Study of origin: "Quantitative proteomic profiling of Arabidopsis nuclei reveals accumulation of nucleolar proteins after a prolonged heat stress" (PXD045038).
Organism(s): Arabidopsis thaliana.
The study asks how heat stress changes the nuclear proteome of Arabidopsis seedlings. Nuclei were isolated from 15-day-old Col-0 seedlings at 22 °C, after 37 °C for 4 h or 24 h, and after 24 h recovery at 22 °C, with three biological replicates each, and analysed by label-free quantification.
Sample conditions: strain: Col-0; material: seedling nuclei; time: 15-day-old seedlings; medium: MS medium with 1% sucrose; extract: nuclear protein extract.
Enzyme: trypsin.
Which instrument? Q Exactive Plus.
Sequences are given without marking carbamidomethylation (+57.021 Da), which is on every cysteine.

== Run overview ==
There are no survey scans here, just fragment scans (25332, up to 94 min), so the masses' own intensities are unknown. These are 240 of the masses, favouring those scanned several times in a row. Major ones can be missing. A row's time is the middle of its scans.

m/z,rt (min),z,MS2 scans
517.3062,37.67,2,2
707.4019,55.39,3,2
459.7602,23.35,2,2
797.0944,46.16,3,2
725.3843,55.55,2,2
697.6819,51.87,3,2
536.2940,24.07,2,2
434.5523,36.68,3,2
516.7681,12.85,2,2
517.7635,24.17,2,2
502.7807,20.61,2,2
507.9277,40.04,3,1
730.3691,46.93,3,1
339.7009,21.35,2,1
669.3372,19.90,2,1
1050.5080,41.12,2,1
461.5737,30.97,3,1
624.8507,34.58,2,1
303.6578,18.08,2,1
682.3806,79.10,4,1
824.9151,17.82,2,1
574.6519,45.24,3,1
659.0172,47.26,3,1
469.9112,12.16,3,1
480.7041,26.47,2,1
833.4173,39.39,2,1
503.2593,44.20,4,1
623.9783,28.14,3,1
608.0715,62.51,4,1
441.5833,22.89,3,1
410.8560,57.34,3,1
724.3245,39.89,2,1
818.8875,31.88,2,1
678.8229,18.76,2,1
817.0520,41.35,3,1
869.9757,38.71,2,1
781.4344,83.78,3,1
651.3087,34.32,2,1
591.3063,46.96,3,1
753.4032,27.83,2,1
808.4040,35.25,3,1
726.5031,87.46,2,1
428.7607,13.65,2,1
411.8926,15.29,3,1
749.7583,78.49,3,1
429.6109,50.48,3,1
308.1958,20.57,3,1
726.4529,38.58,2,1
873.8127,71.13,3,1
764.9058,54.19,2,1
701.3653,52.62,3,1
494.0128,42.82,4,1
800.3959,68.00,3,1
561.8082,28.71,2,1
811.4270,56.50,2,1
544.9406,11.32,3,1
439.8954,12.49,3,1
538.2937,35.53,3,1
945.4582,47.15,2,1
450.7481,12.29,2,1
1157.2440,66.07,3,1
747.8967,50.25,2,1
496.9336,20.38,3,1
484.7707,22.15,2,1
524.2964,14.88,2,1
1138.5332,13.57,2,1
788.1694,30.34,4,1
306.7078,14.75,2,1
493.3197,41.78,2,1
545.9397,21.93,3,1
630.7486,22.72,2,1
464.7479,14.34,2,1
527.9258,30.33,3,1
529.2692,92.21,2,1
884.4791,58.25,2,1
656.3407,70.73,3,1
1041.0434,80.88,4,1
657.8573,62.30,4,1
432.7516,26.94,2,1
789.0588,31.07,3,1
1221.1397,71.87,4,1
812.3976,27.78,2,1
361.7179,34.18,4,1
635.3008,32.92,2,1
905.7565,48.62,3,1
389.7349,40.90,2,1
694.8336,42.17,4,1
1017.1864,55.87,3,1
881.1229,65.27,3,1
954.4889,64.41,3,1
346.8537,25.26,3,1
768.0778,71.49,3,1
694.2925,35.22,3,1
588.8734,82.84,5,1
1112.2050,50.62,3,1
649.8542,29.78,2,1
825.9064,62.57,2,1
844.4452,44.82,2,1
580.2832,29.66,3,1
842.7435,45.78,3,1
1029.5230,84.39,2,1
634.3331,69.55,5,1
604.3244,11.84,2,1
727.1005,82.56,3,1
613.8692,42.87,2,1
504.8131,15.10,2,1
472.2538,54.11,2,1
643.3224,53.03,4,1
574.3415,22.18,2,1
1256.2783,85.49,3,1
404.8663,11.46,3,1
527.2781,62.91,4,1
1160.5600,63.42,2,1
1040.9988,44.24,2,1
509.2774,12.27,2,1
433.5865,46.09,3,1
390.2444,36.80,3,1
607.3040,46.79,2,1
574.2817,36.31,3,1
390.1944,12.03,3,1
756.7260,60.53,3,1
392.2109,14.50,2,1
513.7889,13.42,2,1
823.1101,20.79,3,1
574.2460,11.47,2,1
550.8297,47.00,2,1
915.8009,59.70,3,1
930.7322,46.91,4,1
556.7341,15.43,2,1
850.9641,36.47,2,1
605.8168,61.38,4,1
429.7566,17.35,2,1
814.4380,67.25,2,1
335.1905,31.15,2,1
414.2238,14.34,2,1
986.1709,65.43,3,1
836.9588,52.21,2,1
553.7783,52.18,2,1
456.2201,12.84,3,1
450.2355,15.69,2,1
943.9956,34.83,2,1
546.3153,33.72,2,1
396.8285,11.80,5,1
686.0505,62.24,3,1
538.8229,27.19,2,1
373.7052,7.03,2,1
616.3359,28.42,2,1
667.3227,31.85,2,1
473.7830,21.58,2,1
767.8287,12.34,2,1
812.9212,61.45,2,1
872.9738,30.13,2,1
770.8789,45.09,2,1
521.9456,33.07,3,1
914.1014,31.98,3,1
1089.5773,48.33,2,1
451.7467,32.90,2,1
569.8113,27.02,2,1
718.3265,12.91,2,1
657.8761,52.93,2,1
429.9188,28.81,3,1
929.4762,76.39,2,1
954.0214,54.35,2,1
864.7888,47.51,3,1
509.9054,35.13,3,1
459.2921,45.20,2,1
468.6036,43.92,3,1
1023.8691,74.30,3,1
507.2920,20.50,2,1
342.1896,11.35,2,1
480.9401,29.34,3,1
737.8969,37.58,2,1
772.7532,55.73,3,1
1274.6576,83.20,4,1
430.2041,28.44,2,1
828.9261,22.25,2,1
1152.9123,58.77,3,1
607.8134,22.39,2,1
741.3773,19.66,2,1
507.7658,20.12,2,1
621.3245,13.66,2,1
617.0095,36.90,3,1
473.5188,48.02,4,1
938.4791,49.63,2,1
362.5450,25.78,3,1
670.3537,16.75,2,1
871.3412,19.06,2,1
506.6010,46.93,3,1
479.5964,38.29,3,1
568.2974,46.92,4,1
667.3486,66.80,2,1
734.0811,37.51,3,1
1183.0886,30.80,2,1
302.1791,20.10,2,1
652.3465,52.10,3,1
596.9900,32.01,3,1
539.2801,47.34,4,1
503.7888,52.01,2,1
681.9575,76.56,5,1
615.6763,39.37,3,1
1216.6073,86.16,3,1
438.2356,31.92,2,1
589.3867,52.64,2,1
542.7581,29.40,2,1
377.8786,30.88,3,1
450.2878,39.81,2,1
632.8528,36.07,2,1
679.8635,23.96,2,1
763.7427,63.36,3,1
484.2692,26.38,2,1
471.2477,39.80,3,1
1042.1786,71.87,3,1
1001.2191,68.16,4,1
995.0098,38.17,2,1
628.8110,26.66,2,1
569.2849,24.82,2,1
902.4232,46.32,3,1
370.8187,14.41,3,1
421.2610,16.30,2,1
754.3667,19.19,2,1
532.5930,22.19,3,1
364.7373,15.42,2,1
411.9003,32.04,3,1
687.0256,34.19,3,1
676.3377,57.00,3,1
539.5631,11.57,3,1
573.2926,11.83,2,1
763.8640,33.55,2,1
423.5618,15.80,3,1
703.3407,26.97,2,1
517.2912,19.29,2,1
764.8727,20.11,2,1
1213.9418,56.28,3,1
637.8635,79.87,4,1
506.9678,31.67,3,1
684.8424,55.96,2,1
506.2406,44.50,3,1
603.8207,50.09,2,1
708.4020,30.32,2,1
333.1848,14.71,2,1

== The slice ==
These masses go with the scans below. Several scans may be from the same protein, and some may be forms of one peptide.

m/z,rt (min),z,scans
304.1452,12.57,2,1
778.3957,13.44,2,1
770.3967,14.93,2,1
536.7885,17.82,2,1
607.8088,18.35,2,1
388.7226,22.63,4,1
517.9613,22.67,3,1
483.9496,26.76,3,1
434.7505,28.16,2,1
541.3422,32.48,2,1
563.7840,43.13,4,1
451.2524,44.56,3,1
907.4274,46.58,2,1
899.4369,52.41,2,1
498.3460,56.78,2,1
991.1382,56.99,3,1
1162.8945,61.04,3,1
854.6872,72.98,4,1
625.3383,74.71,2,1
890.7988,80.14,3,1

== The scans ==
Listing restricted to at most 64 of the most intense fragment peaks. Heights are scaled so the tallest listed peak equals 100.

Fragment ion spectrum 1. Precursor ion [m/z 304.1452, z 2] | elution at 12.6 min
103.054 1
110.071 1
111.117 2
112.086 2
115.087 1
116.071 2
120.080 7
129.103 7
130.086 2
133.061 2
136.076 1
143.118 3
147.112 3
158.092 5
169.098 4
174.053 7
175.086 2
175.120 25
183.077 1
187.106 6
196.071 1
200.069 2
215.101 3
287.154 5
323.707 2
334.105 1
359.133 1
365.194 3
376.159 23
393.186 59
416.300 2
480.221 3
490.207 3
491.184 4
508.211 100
Top hit: not identified

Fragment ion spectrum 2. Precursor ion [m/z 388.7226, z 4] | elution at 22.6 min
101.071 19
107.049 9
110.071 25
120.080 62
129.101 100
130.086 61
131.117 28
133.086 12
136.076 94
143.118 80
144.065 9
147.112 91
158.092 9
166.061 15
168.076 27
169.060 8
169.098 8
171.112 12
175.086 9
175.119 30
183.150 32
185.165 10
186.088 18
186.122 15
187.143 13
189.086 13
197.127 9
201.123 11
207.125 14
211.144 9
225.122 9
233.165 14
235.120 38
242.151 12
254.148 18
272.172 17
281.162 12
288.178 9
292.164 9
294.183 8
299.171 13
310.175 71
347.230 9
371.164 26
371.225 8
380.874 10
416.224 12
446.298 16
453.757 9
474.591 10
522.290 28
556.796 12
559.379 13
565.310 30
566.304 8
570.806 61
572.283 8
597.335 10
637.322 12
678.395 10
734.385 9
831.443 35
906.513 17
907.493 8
Top hit: IQGIPHLRPTEYK
Confidence: 99%
Fragment ions: 101.071 [imm(Q)] | 110.071 [imm(H)] | 129.101 [y_1-18] | 130.086 [y_1-17] | 136.076 [imm(Y)] | 147.112 [y_1] | 225.122 [b_2-17] | 242.151 [b_2] | 281.162 [b_3-18] | 292.164 [y_2-18] | 299.171 [b_3] | 310.175 [y_2] | 371.225 [b_7-18^2+] | 380.874 [y_9^3+] | 453.757 [y_7^2+] | 522.290 [y_8^2+] | 570.806 [y_9^2+] | 637.322 [y_5] | 906.513 [y_7]

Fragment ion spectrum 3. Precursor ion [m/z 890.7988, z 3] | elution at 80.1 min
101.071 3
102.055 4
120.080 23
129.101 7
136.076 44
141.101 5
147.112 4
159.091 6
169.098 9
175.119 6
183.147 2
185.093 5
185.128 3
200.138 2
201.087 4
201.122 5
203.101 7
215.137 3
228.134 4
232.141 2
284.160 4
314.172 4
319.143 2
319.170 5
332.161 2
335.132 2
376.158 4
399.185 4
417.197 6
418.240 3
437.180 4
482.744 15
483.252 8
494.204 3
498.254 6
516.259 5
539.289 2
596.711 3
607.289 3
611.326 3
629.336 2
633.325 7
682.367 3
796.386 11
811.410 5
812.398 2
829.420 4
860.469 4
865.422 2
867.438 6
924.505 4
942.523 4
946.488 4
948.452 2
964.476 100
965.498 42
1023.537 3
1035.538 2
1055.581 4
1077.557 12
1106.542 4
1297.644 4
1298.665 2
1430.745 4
Top hit: TTVDVIAELLGFNGYIPAYNTVSGR
Confidence: 99%
Fragment ions: 102.055 [imm(E)] | 120.080 [imm(F)] | 136.076 [imm(Y)] | 141.101 [internal PA-28] | 169.098 [internal PA] | 175.119 [y_1] | 185.093 [b_2-18] | 185.128 [internal IA] | 201.087 [internal AE] | 201.122 [internal TV] | 203.101 [b_2] | 232.141 [y_2] | 284.160 [b_3-18] | 314.172 [internal VDV] | 319.170 [y_3] | 332.161 [internal PAY] | 335.132 [internal NGY] | 376.158 [internal GFNG] | 399.185 [b_4-18] | 417.197 [b_4] | 418.240 [y_4] | 482.744 [y_9^2+] | 498.254 [b_5-18] | 516.259 [b_5] | 539.289 [y_10^2+] | 611.326 [b_6-18] | 629.336 [b_6] | 633.325 [y_6] | 682.367 [b_7-18] | 796.386 [y_7] | 811.410 [b_8-18] | 829.420 [b_8] | 867.438 [y_8] | 924.505 [b_9-18] | 942.523 [b_9] | 946.488 [y_9-18] | 964.476 [y_9] | 1055.581 [b_10] | 1077.557 [y_10] | 1297.644 [y_12] | 1430.745 [b_14]

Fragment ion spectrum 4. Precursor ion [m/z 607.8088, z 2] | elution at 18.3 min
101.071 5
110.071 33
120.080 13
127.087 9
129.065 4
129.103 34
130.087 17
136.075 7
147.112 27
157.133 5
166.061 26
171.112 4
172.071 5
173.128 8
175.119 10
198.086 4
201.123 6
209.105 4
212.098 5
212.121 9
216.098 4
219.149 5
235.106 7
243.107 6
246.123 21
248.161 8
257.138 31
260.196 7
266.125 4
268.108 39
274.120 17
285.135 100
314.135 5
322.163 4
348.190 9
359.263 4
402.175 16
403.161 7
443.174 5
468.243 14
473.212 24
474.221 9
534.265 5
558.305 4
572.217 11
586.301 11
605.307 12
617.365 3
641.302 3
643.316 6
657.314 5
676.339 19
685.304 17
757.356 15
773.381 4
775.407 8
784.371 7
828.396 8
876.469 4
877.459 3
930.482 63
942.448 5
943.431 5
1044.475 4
Top hit: FHPTDEELVK
Confidence: 90%
Fragment ions: 110.071 [imm(H)] | 120.080 [imm(F)] | 129.103 [y_1-18] | 130.087 [y_1-17] | 147.112 [y_1] | 257.138 [a_2] | 285.135 [b_2] | 314.135 [internal PTD] | 359.263 [y_3] | 443.174 [internal PTDE] | 534.265 [y_9^2+] | 572.217 [internal PTDEE] | 685.304 [internal PTDEEL] | 930.482 [y_8]

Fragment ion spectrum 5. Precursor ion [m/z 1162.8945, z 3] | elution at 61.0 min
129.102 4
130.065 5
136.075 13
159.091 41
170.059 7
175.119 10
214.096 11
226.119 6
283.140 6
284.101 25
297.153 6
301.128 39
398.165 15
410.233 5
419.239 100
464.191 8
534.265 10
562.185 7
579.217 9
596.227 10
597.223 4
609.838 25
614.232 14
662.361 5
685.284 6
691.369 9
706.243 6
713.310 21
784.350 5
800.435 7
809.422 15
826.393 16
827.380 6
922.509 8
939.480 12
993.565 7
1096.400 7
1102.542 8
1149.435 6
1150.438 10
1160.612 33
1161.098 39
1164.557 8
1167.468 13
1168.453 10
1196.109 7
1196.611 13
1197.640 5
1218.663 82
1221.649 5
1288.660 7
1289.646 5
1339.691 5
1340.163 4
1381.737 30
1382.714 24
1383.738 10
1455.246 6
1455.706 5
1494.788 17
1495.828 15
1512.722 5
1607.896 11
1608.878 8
Top hit: WNYDGSSTGQAPGQDSEVILYPQAIFKDPFR
Confidence: 99%
Fragment ions: 136.075 [imm(Y)] | 159.091 [imm(W)] | 175.119 [y_1] | 226.119 [internal PQ] | 283.140 [internal PGQ] | 284.101 [b_2-17] | 297.153 [internal QAP] | 301.128 [b_2] | 398.165 [internal PGQD] | 419.239 [y_3] | 464.191 [b_3] | 534.265 [y_4] | 562.185 [b_4-17] | 579.217 [b_4] | 609.838 [y_10^2+] | 662.361 [y_5] | 691.369 [y_11^2+] | 706.243 [b_6-17] | 809.422 [y_6] | 922.509 [y_7] | 993.565 [y_8] | 1150.438 [b_11-17] | 1160.612 [y_20^2+] | 1167.468 [b_11] | 1196.109 [y_21^2+] | 1196.611 [y_21^2+ iso1] | 1218.663 [y_10] | 1288.660 [y_23^2+] | 1381.737 [y_11] | 1382.714 [y_25^2+] | 1494.788 [y_12] | 1607.896 [y_13]

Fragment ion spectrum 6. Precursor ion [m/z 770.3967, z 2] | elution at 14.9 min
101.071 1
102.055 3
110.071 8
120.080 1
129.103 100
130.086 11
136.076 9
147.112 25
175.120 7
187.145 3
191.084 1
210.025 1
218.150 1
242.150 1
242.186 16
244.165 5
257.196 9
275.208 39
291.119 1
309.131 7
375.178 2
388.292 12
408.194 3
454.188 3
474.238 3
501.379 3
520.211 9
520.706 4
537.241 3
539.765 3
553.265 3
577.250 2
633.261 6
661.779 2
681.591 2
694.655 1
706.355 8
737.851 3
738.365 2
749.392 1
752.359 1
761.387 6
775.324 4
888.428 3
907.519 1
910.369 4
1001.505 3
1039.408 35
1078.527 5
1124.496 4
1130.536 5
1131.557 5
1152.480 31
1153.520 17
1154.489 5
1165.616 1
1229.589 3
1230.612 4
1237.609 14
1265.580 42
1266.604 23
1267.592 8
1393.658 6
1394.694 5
Top hit: SMREEGGYEIIKK
Confidence: 99%
Fragment ions: 102.055 [imm(E)] | 129.103 [y_1-18] | 130.086 [y_1-17] | 136.076 [imm(Y)] | 147.112 [y_1] | 191.084 [a_2] | 242.186 [internal IK] | 257.196 [y_2-18] | 275.208 [y_2] | 375.178 [b_3] | 388.292 [y_3] | 501.379 [y_4] | 520.211 [b_9^2+] | 633.261 [b_5] | 761.387 [prec-18^2+] | 907.519 [y_8] | 910.369 [b_8] | 1039.408 [b_9] | 1124.496 [a_10] | 1152.480 [b_10] | 1165.616 [y_10] | 1265.580 [b_11] | 1393.658 [b_12]

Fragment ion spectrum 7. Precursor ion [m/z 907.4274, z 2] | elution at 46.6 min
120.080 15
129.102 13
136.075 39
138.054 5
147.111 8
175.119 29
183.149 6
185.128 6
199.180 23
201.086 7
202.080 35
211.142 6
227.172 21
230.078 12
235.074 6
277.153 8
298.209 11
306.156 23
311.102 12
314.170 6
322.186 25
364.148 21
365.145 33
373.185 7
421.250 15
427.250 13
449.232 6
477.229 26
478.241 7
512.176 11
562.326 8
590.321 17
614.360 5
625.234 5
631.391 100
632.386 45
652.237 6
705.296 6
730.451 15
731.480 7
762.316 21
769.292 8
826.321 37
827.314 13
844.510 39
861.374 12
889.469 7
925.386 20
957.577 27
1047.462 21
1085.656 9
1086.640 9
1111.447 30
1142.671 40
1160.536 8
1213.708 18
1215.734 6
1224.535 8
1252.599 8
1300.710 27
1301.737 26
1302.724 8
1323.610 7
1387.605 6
Top hit: IIAEYIWVGGSGM(ox)DMR
Confidence: 90%
Fragment ions: 136.075 [imm(Y)] | 175.119 [y_1] | 199.180 [a_2] | 227.172 [b_2] | 298.209 [b_3] | 306.156 [y_2] | 314.170 [internal IAE] | 364.148 [internal AEY] | 427.250 [b_4] | 477.229 [internal IAEY] | 590.321 [b_5] | 625.234 [y_5] | 762.316 [y_8-64] | 769.292 [y_7] | 826.321 [y_8] | 861.374 [y_9-64] | 889.469 [b_7] | 925.386 [y_9] | 1047.462 [y_10-64] | 1111.447 [y_10] | 1160.536 [y_11-64] | 1224.535 [y_11] | 1387.605 [y_12]
Probably mixed in: SNYM(ox)SAGQINVPIVFR, 2+, precursor 906.46. Ions: 202.080 [b_2] | 322.186 [y_2] | 421.250 [y_3] | 512.176 [b_4] | 730.451 [y_6] | 957.577 [y_8]

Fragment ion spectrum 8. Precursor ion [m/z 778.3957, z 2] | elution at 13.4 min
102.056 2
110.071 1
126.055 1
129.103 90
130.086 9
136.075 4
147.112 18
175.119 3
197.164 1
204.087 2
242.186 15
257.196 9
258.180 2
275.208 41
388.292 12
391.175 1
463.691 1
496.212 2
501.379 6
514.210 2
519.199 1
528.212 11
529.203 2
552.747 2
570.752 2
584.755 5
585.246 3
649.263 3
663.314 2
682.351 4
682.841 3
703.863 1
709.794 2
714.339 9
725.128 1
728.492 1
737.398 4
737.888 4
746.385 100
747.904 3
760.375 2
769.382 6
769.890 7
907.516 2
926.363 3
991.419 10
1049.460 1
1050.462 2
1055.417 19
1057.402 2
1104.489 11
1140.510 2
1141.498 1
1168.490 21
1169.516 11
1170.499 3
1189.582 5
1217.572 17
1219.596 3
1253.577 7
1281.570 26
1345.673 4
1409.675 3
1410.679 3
Relative to scan 6, the neutral mass is about 16.00 Da heavier. Shared peaks include scan 6's y_1, y_2, y_3, y_4 and y_8. Moved by the same mass, divided by the ion's charge: scan 6's b_3 to 391.175, b_5 to 649.263, b_8 to 926.363, b_9 to 1055.417, b_9^2+ to 528.212.
Top hit: SM(ox)REEGGYEIIKK
Confidence: 99%
Fragment ions: 102.056 [imm(E)] | 129.103 [y_1-18] | 130.086 [y_1-17] | 136.075 [imm(Y)] | 147.112 [y_1] | 257.196 [y_2-18] | 258.180 [y_2-17] | 275.208 [y_2] | 388.292 [y_3] | 391.175 [b_3] | 463.691 [b_8^2+] | 501.379 [y_4] | 519.199 [b_9-18^2+] | 528.212 [b_9^2+] | 584.755 [b_10^2+] | 649.263 [b_5] | 769.382 [prec-18^2+] | 769.890 [prec-17^2+] | 907.516 [y_8] | 926.363 [b_8] | 991.419 [b_9-64] | 1055.417 [b_9] | 1168.490 [b_10] | 1253.577 [a_11] | 1281.570 [b_11] | 1345.673 [b_12-64] | 1409.675 [b_12] | 1410.679 [b_12 iso1]

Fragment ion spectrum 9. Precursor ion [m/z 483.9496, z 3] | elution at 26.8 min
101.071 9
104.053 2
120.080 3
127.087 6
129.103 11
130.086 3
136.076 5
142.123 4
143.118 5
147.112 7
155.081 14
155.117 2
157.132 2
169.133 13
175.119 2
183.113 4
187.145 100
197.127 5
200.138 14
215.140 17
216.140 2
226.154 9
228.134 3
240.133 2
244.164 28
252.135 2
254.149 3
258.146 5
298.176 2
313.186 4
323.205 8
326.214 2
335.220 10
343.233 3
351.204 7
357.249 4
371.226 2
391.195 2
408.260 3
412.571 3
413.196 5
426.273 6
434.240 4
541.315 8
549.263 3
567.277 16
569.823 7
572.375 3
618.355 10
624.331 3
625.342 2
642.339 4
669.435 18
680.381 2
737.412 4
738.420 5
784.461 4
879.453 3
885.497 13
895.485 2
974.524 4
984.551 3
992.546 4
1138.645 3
Top hit: TLPGPVTDPSKLPK
Confidence: 99%
Fragment ions: 127.087 [internal PG-28] | 129.103 [y_1-18] | 130.086 [y_1-17] | 147.112 [y_1] | 155.081 [internal PG] | 187.145 [a_2] | 197.127 [b_2-18] | 215.140 [b_2] | 226.154 [y_2-18] | 244.164 [y_2] | 252.135 [internal PGP] | 254.149 [internal GPV] | 298.176 [internal PVT] | 313.186 [internal PSK] | 326.214 [y_6-18^2+] | 335.220 [y_6^2+] | 351.204 [b_4-18] | 357.249 [y_3] | 412.571 [y_12^3+] | 426.273 [internal PSKL] | 541.315 [y_10^2+] | 567.277 [internal PGPVTD] | 569.823 [y_11^2+] | 572.375 [y_5] | 618.355 [y_12^2+] | 669.435 [y_6] | 784.461 [y_7] | 885.497 [y_8] | 1138.645 [y_11]

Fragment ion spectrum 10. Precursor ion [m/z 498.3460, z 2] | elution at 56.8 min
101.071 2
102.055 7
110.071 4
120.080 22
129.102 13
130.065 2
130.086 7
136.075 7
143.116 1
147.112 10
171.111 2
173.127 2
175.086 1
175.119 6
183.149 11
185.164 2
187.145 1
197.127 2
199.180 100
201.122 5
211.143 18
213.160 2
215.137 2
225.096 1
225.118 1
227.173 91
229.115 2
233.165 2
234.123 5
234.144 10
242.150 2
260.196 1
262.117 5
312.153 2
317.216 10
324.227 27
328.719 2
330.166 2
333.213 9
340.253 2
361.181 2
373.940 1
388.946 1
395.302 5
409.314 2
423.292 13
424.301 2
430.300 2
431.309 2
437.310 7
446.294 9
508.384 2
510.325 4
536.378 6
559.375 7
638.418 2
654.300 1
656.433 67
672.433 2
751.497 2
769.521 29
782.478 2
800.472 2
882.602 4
Top hit: LLLPLLVSK
Confidence: 99%
Fragment ions: 129.102 [y_1-18] | 130.086 [y_1-17] | 147.112 [y_1] | 183.149 [internal LP-28] | 185.164 [internal LV-28] | 199.180 [a_2] | 211.143 [internal LP] | 213.160 [internal LV] | 215.137 [y_4-17^2+] | 227.173 [b_2] | 234.144 [y_2] | 324.227 [internal LLP] | 328.719 [y_6^2+] | 333.213 [y_3] | 340.253 [b_3] | 409.314 [a_4] | 423.292 [internal PLLV] | 437.310 [b_4] | 446.294 [y_4] | 510.325 [internal PLLVS] | 559.375 [y_5] | 638.418 [y_6-18] | 656.433 [y_6] | 751.497 [y_7-18] | 769.521 [y_7] | 882.602 [y_8]

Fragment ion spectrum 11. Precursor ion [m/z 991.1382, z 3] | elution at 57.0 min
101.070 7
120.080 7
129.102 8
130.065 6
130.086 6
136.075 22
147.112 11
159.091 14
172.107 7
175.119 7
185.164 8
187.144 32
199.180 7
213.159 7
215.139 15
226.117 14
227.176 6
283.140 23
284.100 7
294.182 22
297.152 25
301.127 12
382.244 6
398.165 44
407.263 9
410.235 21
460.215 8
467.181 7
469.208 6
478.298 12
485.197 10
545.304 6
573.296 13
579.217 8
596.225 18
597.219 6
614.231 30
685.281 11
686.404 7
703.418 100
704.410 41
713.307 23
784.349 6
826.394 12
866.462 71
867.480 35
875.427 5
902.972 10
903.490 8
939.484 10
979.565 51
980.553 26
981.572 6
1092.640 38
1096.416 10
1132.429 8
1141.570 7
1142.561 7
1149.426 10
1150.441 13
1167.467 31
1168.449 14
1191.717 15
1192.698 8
Relative to scan 5, this peptide measures about 515.27 Da lighter. Recurring here: that scan's b_2, b_4 and b_11. Moved by the same mass, divided by the ion's charge: scan 5's y_8 to 478.298 (y_4 here), y_11 to 866.462 (y_7 here), y_13 to 1092.640 (y_9 here), y_20^2+ to 902.972 (y_16^2+ here).
Top hit: WNYDGSSTGQAPGQDSEVILYPQAIFK
Confidence: 99%
Fragment ions: 101.070 [imm(Q)] | 120.080 [imm(F)] | 129.102 [y_1-18] | 130.086 [y_1-17] | 136.075 [imm(Y)] | 147.112 [y_1] | 159.091 [imm(W)] | 185.164 [internal VI-28] | 199.180 [internal IL-28] | 213.159 [internal VI] | 226.117 [internal PQ] | 227.176 [internal IL] | 283.140 [internal PGQ] | 284.100 [b_2-17] | 294.182 [y_2] | 297.152 [internal QAP] | 301.127 [b_2] | 398.165 [internal PGQD] | 407.263 [y_3] | 410.235 [internal PQAI] | 460.215 [internal YPQA] | 478.298 [y_4] | 485.197 [internal PGQDS] | 579.217 [b_4] | 703.418 [y_6] | 704.410 [y_12^2+] | 866.462 [y_7] | 902.972 [y_16^2+] | 979.565 [y_8] | 1092.640 [y_9] | 1096.416 [b_10] | 1150.441 [b_11-17] | 1167.467 [b_11] | 1191.717 [y_10]

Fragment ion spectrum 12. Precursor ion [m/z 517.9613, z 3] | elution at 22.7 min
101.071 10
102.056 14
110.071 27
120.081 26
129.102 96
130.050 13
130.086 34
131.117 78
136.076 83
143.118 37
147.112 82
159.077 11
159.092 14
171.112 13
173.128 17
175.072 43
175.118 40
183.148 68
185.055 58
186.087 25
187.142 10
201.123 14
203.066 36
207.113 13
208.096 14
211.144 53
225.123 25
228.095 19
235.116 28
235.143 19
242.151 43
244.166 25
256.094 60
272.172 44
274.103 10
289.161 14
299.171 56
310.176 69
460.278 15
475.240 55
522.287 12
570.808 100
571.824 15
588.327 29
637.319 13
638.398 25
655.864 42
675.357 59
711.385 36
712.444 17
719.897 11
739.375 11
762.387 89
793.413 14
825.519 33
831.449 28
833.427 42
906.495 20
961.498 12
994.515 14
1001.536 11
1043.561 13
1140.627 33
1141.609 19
Same neutral mass as scan 2, in a different charge state and at about the same time. Recurring here: scan 2's b_2, b_3, y_1, y_2, y_5, y_7, y_8^2+ and y_9^2+.
Top hit: IQGIPHLRPTEYK
Confidence: 99%
Fragment ions: 101.071 [imm(Q)] | 102.056 [imm(E)] | 110.071 [imm(H)] | 129.102 [y_1-18] | 130.086 [y_1-17] | 136.076 [imm(Y)] | 147.112 [y_1] | 225.123 [b_2-17] | 242.151 [b_2] | 299.171 [b_3] | 310.176 [y_2] | 522.287 [y_8^2+] | 570.808 [y_9^2+] | 637.319 [y_5] | 655.864 [y_11^2+] | 711.385 [y_12-17^2+] | 719.897 [y_12^2+] | 793.413 [y_6] | 906.495 [y_7] | 1043.561 [y_8] | 1140.627 [y_9]

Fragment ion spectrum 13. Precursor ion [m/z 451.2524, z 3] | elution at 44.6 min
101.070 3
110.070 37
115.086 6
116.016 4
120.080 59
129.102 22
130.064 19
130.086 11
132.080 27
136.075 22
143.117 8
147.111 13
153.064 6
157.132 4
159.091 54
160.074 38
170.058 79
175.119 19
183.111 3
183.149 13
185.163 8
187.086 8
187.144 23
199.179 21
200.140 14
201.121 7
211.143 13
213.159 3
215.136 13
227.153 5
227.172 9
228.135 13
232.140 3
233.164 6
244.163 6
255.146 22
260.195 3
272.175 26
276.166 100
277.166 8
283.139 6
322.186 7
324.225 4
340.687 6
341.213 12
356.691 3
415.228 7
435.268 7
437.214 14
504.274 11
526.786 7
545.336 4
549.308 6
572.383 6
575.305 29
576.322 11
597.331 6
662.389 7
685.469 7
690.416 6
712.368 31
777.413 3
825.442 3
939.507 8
Top hit: WLLNIHAIDTR
Confidence: 99%
Fragment ions: 110.070 [imm(H)] | 159.091 [imm(W)] | 175.119 [y_1] | 272.175 [a_2] | 276.166 [y_2] | 322.186 [internal IHA] | 341.213 [internal LLN] | 356.691 [y_6^2+] | 435.268 [internal IHAI] | 437.214 [internal HAID] | 504.274 [y_4] | 526.786 [y_9^2+] | 575.305 [y_5] | 712.368 [y_6] | 825.442 [y_7] | 939.507 [y_8]

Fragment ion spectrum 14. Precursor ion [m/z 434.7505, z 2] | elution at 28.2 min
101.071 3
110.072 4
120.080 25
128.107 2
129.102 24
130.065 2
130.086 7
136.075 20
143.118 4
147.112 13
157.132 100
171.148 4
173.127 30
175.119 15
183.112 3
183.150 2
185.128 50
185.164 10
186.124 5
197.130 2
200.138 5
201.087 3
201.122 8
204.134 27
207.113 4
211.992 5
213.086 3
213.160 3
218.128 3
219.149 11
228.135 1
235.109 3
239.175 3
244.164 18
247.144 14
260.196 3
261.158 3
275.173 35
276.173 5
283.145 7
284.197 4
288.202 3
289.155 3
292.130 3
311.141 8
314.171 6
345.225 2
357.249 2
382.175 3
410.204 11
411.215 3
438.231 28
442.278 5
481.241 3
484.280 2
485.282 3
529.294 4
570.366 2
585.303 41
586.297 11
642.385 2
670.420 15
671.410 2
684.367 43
Top hit: ALVFYAGK
Confidence: 99%
Fragment ions: 120.080 [imm(F)] | 129.102 [y_1-18] | 130.086 [y_1-17] | 136.075 [imm(Y)] | 147.112 [y_1] | 157.132 [a_2] | 185.128 [b_2] | 185.164 [internal LV-28] | 186.124 [y_2-18] | 204.134 [y_2] | 207.113 [internal YA-28] | 213.160 [internal LV] | 219.149 [internal VF-28] | 235.109 [internal YA] | 247.144 [internal VF] | 275.173 [y_3] | 283.145 [internal FY-28] | 284.197 [b_3] | 292.130 [internal YAG] | 311.141 [internal FY] | 382.175 [internal FYA] | 410.204 [internal VFY] | 438.231 [y_4] | 481.241 [internal VFYA] | 585.303 [y_5] | 684.367 [y_6]

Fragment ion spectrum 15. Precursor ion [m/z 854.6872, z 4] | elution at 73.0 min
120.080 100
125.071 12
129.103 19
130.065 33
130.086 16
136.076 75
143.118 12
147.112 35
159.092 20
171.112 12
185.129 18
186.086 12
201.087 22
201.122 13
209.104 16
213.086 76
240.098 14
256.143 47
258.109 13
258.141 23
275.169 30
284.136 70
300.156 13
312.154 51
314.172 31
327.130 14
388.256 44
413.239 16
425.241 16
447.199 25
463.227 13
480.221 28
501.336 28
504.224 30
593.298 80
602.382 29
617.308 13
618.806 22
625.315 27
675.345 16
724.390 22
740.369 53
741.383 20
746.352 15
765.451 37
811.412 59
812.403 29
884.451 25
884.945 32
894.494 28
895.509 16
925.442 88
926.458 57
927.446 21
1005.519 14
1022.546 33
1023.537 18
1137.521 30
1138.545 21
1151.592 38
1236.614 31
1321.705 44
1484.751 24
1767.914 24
Top hit: HAAAEIFANPDVIAEVPWYGIEQEYTLLQK
Confidence: 99%
Fragment ions: 120.080 [imm(F)] | 129.103 [y_1-18] | 130.086 [y_1-17] | 136.076 [imm(Y)] | 143.118 [internal GI-28] | 147.112 [y_1] | 159.092 [imm(W)] | 171.112 [internal GI] | 185.129 [internal IA] | 186.086 [internal AN] | 201.087 [internal AE] | 209.104 [b_2] | 213.086 [internal PD] | 240.098 [internal EQ-18] | 256.143 [internal PW-28] | 258.109 [internal EQ] | 258.141 [y_2-17] | 275.169 [y_2] | 284.136 [internal PW] | 300.156 [internal AEV] | 312.154 [internal PDV] | 314.172 [internal AEI] | 327.130 [internal NPD] | 388.256 [y_3] | 413.239 [internal VIAE] | 425.241 [internal PDVI] | 447.199 [internal PWY] | 463.227 [b_9^2+] | 480.221 [b_5] | 501.336 [y_4] | 504.224 [internal PWYG] | 593.298 [b_6] | 602.382 [y_5] | 617.308 [internal PWYGI] | 618.806 [b_12^2+] | 625.315 [internal PDVIAE] | 675.345 [b_13^2+] | 740.369 [b_7] | 746.352 [internal PWYGIE] | 765.451 [y_6] | 811.412 [b_8] | 884.451 [y_14^2+] | 884.945 [y_14^2+ iso1] | 894.494 [y_7] | 925.442 [b_9] | 1005.519 [y_8-17] | 1022.546 [y_8] | 1137.521 [b_11] | 1151.592 [y_9] | 1236.614 [b_12] | 1321.705 [y_11] | 1484.751 [y_12] | 1767.914 [y_14]

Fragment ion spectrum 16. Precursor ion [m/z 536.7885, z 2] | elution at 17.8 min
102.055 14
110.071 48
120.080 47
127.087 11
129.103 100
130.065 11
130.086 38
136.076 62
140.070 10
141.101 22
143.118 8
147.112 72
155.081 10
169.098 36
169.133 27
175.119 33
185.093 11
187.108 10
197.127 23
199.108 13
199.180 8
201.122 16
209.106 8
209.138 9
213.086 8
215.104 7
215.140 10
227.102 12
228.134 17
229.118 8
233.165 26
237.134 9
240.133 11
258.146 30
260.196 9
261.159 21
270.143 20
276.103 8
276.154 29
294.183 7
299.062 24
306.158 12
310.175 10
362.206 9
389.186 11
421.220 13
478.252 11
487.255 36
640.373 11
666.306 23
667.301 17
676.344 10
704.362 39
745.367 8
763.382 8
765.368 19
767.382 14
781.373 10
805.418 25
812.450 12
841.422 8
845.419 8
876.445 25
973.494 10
Top hit: VPATPM(ox)EALK
Confidence: 99%
Fragment ions: 102.055 [imm(E)] | 129.103 [y_1-18] | 130.086 [y_1-17] | 147.112 [y_1] | 169.133 [a_2] | 197.127 [b_2] | 260.196 [y_2] | 270.143 [internal PAT] | 478.252 [y_9-18^2+] | 487.255 [y_9^2+] | 704.362 [y_6] | 805.418 [y_7] | 812.450 [y_8-64] | 876.445 [y_8] | 973.494 [y_9]

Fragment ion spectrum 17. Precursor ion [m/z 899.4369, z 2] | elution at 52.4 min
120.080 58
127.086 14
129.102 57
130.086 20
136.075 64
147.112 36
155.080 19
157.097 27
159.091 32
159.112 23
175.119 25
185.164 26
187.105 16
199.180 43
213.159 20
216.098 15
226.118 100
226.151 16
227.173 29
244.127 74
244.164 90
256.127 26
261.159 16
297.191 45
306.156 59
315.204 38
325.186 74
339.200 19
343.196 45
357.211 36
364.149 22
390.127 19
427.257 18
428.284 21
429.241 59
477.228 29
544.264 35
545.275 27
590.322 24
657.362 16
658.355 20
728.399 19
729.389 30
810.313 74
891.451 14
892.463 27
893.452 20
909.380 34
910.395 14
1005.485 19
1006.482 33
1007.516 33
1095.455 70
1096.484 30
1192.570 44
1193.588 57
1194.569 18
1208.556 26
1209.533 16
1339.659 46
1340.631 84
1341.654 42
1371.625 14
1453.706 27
Relative to scan 7, the neutral mass is about 15.98 Da lighter. The peaks in common include that scan's b_2, b_4, b_5, y_1 and y_2. Shifted by that mass: scan 7's y_10 to 1095.455, y_11 to 1208.556, y_12 to 1371.625.
Top hit: IIAEYIWVGGSGMDMR
Confidence: 99%
Fragment ions: 136.075 [imm(Y)] | 159.091 [imm(W)] | 175.119 [y_1] | 199.180 [a_2] | 227.173 [b_2] | 306.156 [y_2] | 364.149 [internal AEY] | 427.257 [b_4] | 477.228 [internal IAEY] | 590.322 [b_5] | 810.313 [y_8] | 909.380 [y_9] | 1095.455 [y_10] | 1208.556 [y_11] | 1371.625 [y_12]

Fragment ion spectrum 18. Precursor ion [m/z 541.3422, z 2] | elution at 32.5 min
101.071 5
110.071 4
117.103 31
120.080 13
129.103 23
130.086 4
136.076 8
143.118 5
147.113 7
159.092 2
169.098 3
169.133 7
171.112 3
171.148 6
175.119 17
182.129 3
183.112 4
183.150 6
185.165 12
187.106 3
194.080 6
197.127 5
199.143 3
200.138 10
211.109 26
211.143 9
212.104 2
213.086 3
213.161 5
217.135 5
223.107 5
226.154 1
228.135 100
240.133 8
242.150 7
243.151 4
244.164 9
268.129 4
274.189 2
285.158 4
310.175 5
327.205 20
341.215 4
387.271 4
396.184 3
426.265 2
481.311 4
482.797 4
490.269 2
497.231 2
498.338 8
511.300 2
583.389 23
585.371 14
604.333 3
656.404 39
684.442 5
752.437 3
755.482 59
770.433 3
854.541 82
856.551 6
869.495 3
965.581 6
Top hit: VQVVASPLIR
Confidence: 99%
Fragment ions: 101.071 [imm(Q)] | 143.118 [internal VA-28] | 171.112 [internal VA] | 171.148 [internal VV-28] | 175.119 [y_1] | 183.150 [internal PL-28] | 199.143 [internal VV] | 200.138 [a_2] | 211.109 [b_2-17] | 211.143 [internal PL] | 228.135 [b_2] | 310.175 [b_3-17] | 327.205 [b_3] | 426.265 [b_4] | 481.311 [y_4-17] | 482.797 [y_9-18^2+] | 498.338 [y_4] | 585.371 [y_5] | 656.404 [y_6] | 755.482 [y_7] | 854.541 [y_8] | 965.581 [y_9-17]

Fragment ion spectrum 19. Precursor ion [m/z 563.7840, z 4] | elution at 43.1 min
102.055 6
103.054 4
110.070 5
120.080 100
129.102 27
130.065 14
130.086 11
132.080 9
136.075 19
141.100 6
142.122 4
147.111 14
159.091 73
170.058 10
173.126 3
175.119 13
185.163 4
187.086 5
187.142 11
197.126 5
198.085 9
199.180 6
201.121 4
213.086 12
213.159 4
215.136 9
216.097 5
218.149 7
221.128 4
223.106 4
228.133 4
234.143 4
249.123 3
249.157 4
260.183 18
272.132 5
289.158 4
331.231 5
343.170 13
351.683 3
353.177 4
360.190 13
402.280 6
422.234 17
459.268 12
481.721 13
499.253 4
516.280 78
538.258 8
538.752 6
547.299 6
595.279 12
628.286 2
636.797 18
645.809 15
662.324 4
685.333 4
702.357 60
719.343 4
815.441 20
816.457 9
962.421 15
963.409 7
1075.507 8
Top hit: LTGHHETADINTFLWGVANR
Confidence: 99%
Fragment ions: 102.055 [imm(E)] | 110.070 [imm(H)] | 120.080 [imm(F)] | 159.091 [imm(W)] | 175.119 [y_1] | 187.142 [a_2] | 197.126 [b_2-18] | 198.085 [internal NT-18] | 215.136 [b_2] | 216.097 [internal NT] | 221.128 [internal TF-28] | 228.133 [internal IN] | 249.123 [internal TF] | 272.132 [y_2-17] | 289.158 [y_2] | 343.170 [y_3-17] | 351.683 [y_6^2+] | 360.190 [y_3] | 459.268 [y_4] | 481.721 [b_9^2+] | 499.253 [y_5-17] | 516.280 [y_5] | 538.258 [b_10^2+] | 595.279 [b_11^2+] | 636.797 [b_12-18^2+] | 645.809 [b_12^2+] | 685.333 [y_6-17] | 702.357 [y_6] | 719.343 [b_13^2+] | 815.441 [y_7] | 962.421 [b_9] | 1075.507 [b_10]

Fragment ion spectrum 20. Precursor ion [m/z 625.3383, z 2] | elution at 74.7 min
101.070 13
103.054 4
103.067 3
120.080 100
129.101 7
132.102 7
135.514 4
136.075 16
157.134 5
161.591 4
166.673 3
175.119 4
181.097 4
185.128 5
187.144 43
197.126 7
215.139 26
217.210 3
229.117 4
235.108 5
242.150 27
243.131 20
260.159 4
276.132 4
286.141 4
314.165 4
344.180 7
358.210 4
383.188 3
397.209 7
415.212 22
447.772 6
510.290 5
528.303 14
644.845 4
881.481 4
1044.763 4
Top hit: TLEAILDSFQL
Confidence: 99%
Fragment ions: 101.070 [imm(Q)] | 120.080 [imm(F)] | 132.102 [y_1] | 157.134 [internal AI-28] | 185.128 [internal AI] | 187.144 [a_2] | 197.126 [b_2-18] | 215.139 [b_2] | 229.117 [internal LD] | 235.108 [internal SF] | 242.150 [y_2-18] | 243.131 [y_2-17] | 260.159 [y_2] | 276.132 [internal FQ] | 344.180 [b_3] | 397.209 [b_4-18] | 415.212 [b_4] | 510.290 [b_5-18] | 528.303 [b_5]

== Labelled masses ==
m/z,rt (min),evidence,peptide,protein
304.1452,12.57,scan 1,unassigned,-
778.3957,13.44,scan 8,SM(ox)REEGGYEIIKK,GLN1-2 (or a close relative)
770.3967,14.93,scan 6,SMREEGGYEIIKK,GLN1-2 (or a close relative)
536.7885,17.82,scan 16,VPATPM(ox)EALK,GDI2 (or a close relative)
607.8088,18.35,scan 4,FHPTDEELVK,NAC102 (or a close relative)
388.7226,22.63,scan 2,IQGIPHLRPTEYK,RPL34B
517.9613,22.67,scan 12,IQGIPHLRPTEYK,RPL34B
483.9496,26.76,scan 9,TLPGPVTDPSKLPK,GLN1-2 (or a close relative)
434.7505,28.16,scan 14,ALVFYAGK,NAC102 (or a close relative)
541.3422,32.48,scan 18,VQVVASPLIR,PPD6
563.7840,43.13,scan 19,LTGHHETADINTFLWGVANR,GLN1-2 (or a close relative)
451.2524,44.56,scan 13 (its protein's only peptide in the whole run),WLLNIHAIDTR,MtN19-like protein (Q9FLS7) (rests on one peptide)
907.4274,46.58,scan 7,IIAEYIWVGGSGM(ox)DMR,GLN1-2 (or a close relative)
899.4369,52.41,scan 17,IIAEYIWVGGSGMDMR,GLN1-2 (or a close relative)
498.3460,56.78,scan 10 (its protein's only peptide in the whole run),LLLPLLVSK,hypothetical protein (A0A7G2E5Q2) (rests on one peptide)
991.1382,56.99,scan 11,WNYDGSSTGQAPGQDSEVILYPQAIFK,GLN1-2
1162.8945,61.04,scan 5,WNYDGSSTGQAPGQDSEVILYPQAIFKDPFR,GLN1-2
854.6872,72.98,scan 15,HAAAEIFANPDVIAEVPWYGIEQEYTLLQK,GLN1-2
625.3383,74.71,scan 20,TLEAILDSFQL,PPD6
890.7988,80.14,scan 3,TTVDVIAELLGFNGYIPAYNTVSGR,At1g29670

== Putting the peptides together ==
- Scans 4 and 14: 2 peptides of NAC domain-containing protein 102 (NAC102, Q8H115). These scans cover residues 56-65 and 151-158 of its 312 residues. Each could also come from a close relative.
- Scans 5, 6, 7, 8, 9, 11, 15, 17 and 19: 7 peptides of Glutamine synthetase cytosolic isozyme 1-2 (GLN1-2, Q8LCE1). These scans cover residues 19-34, 39-83, 108-137, 256-268 and 292-311 of its 356 residues. 4 of the peptides could also come from a close relative.
- Scans 18 and 20: 2 peptides of PsbP domain-containing protein 6, chloroplastic (PPD6, Q9LXX5). These scans cover residues 149-158 and 252-262 of its 262 residues.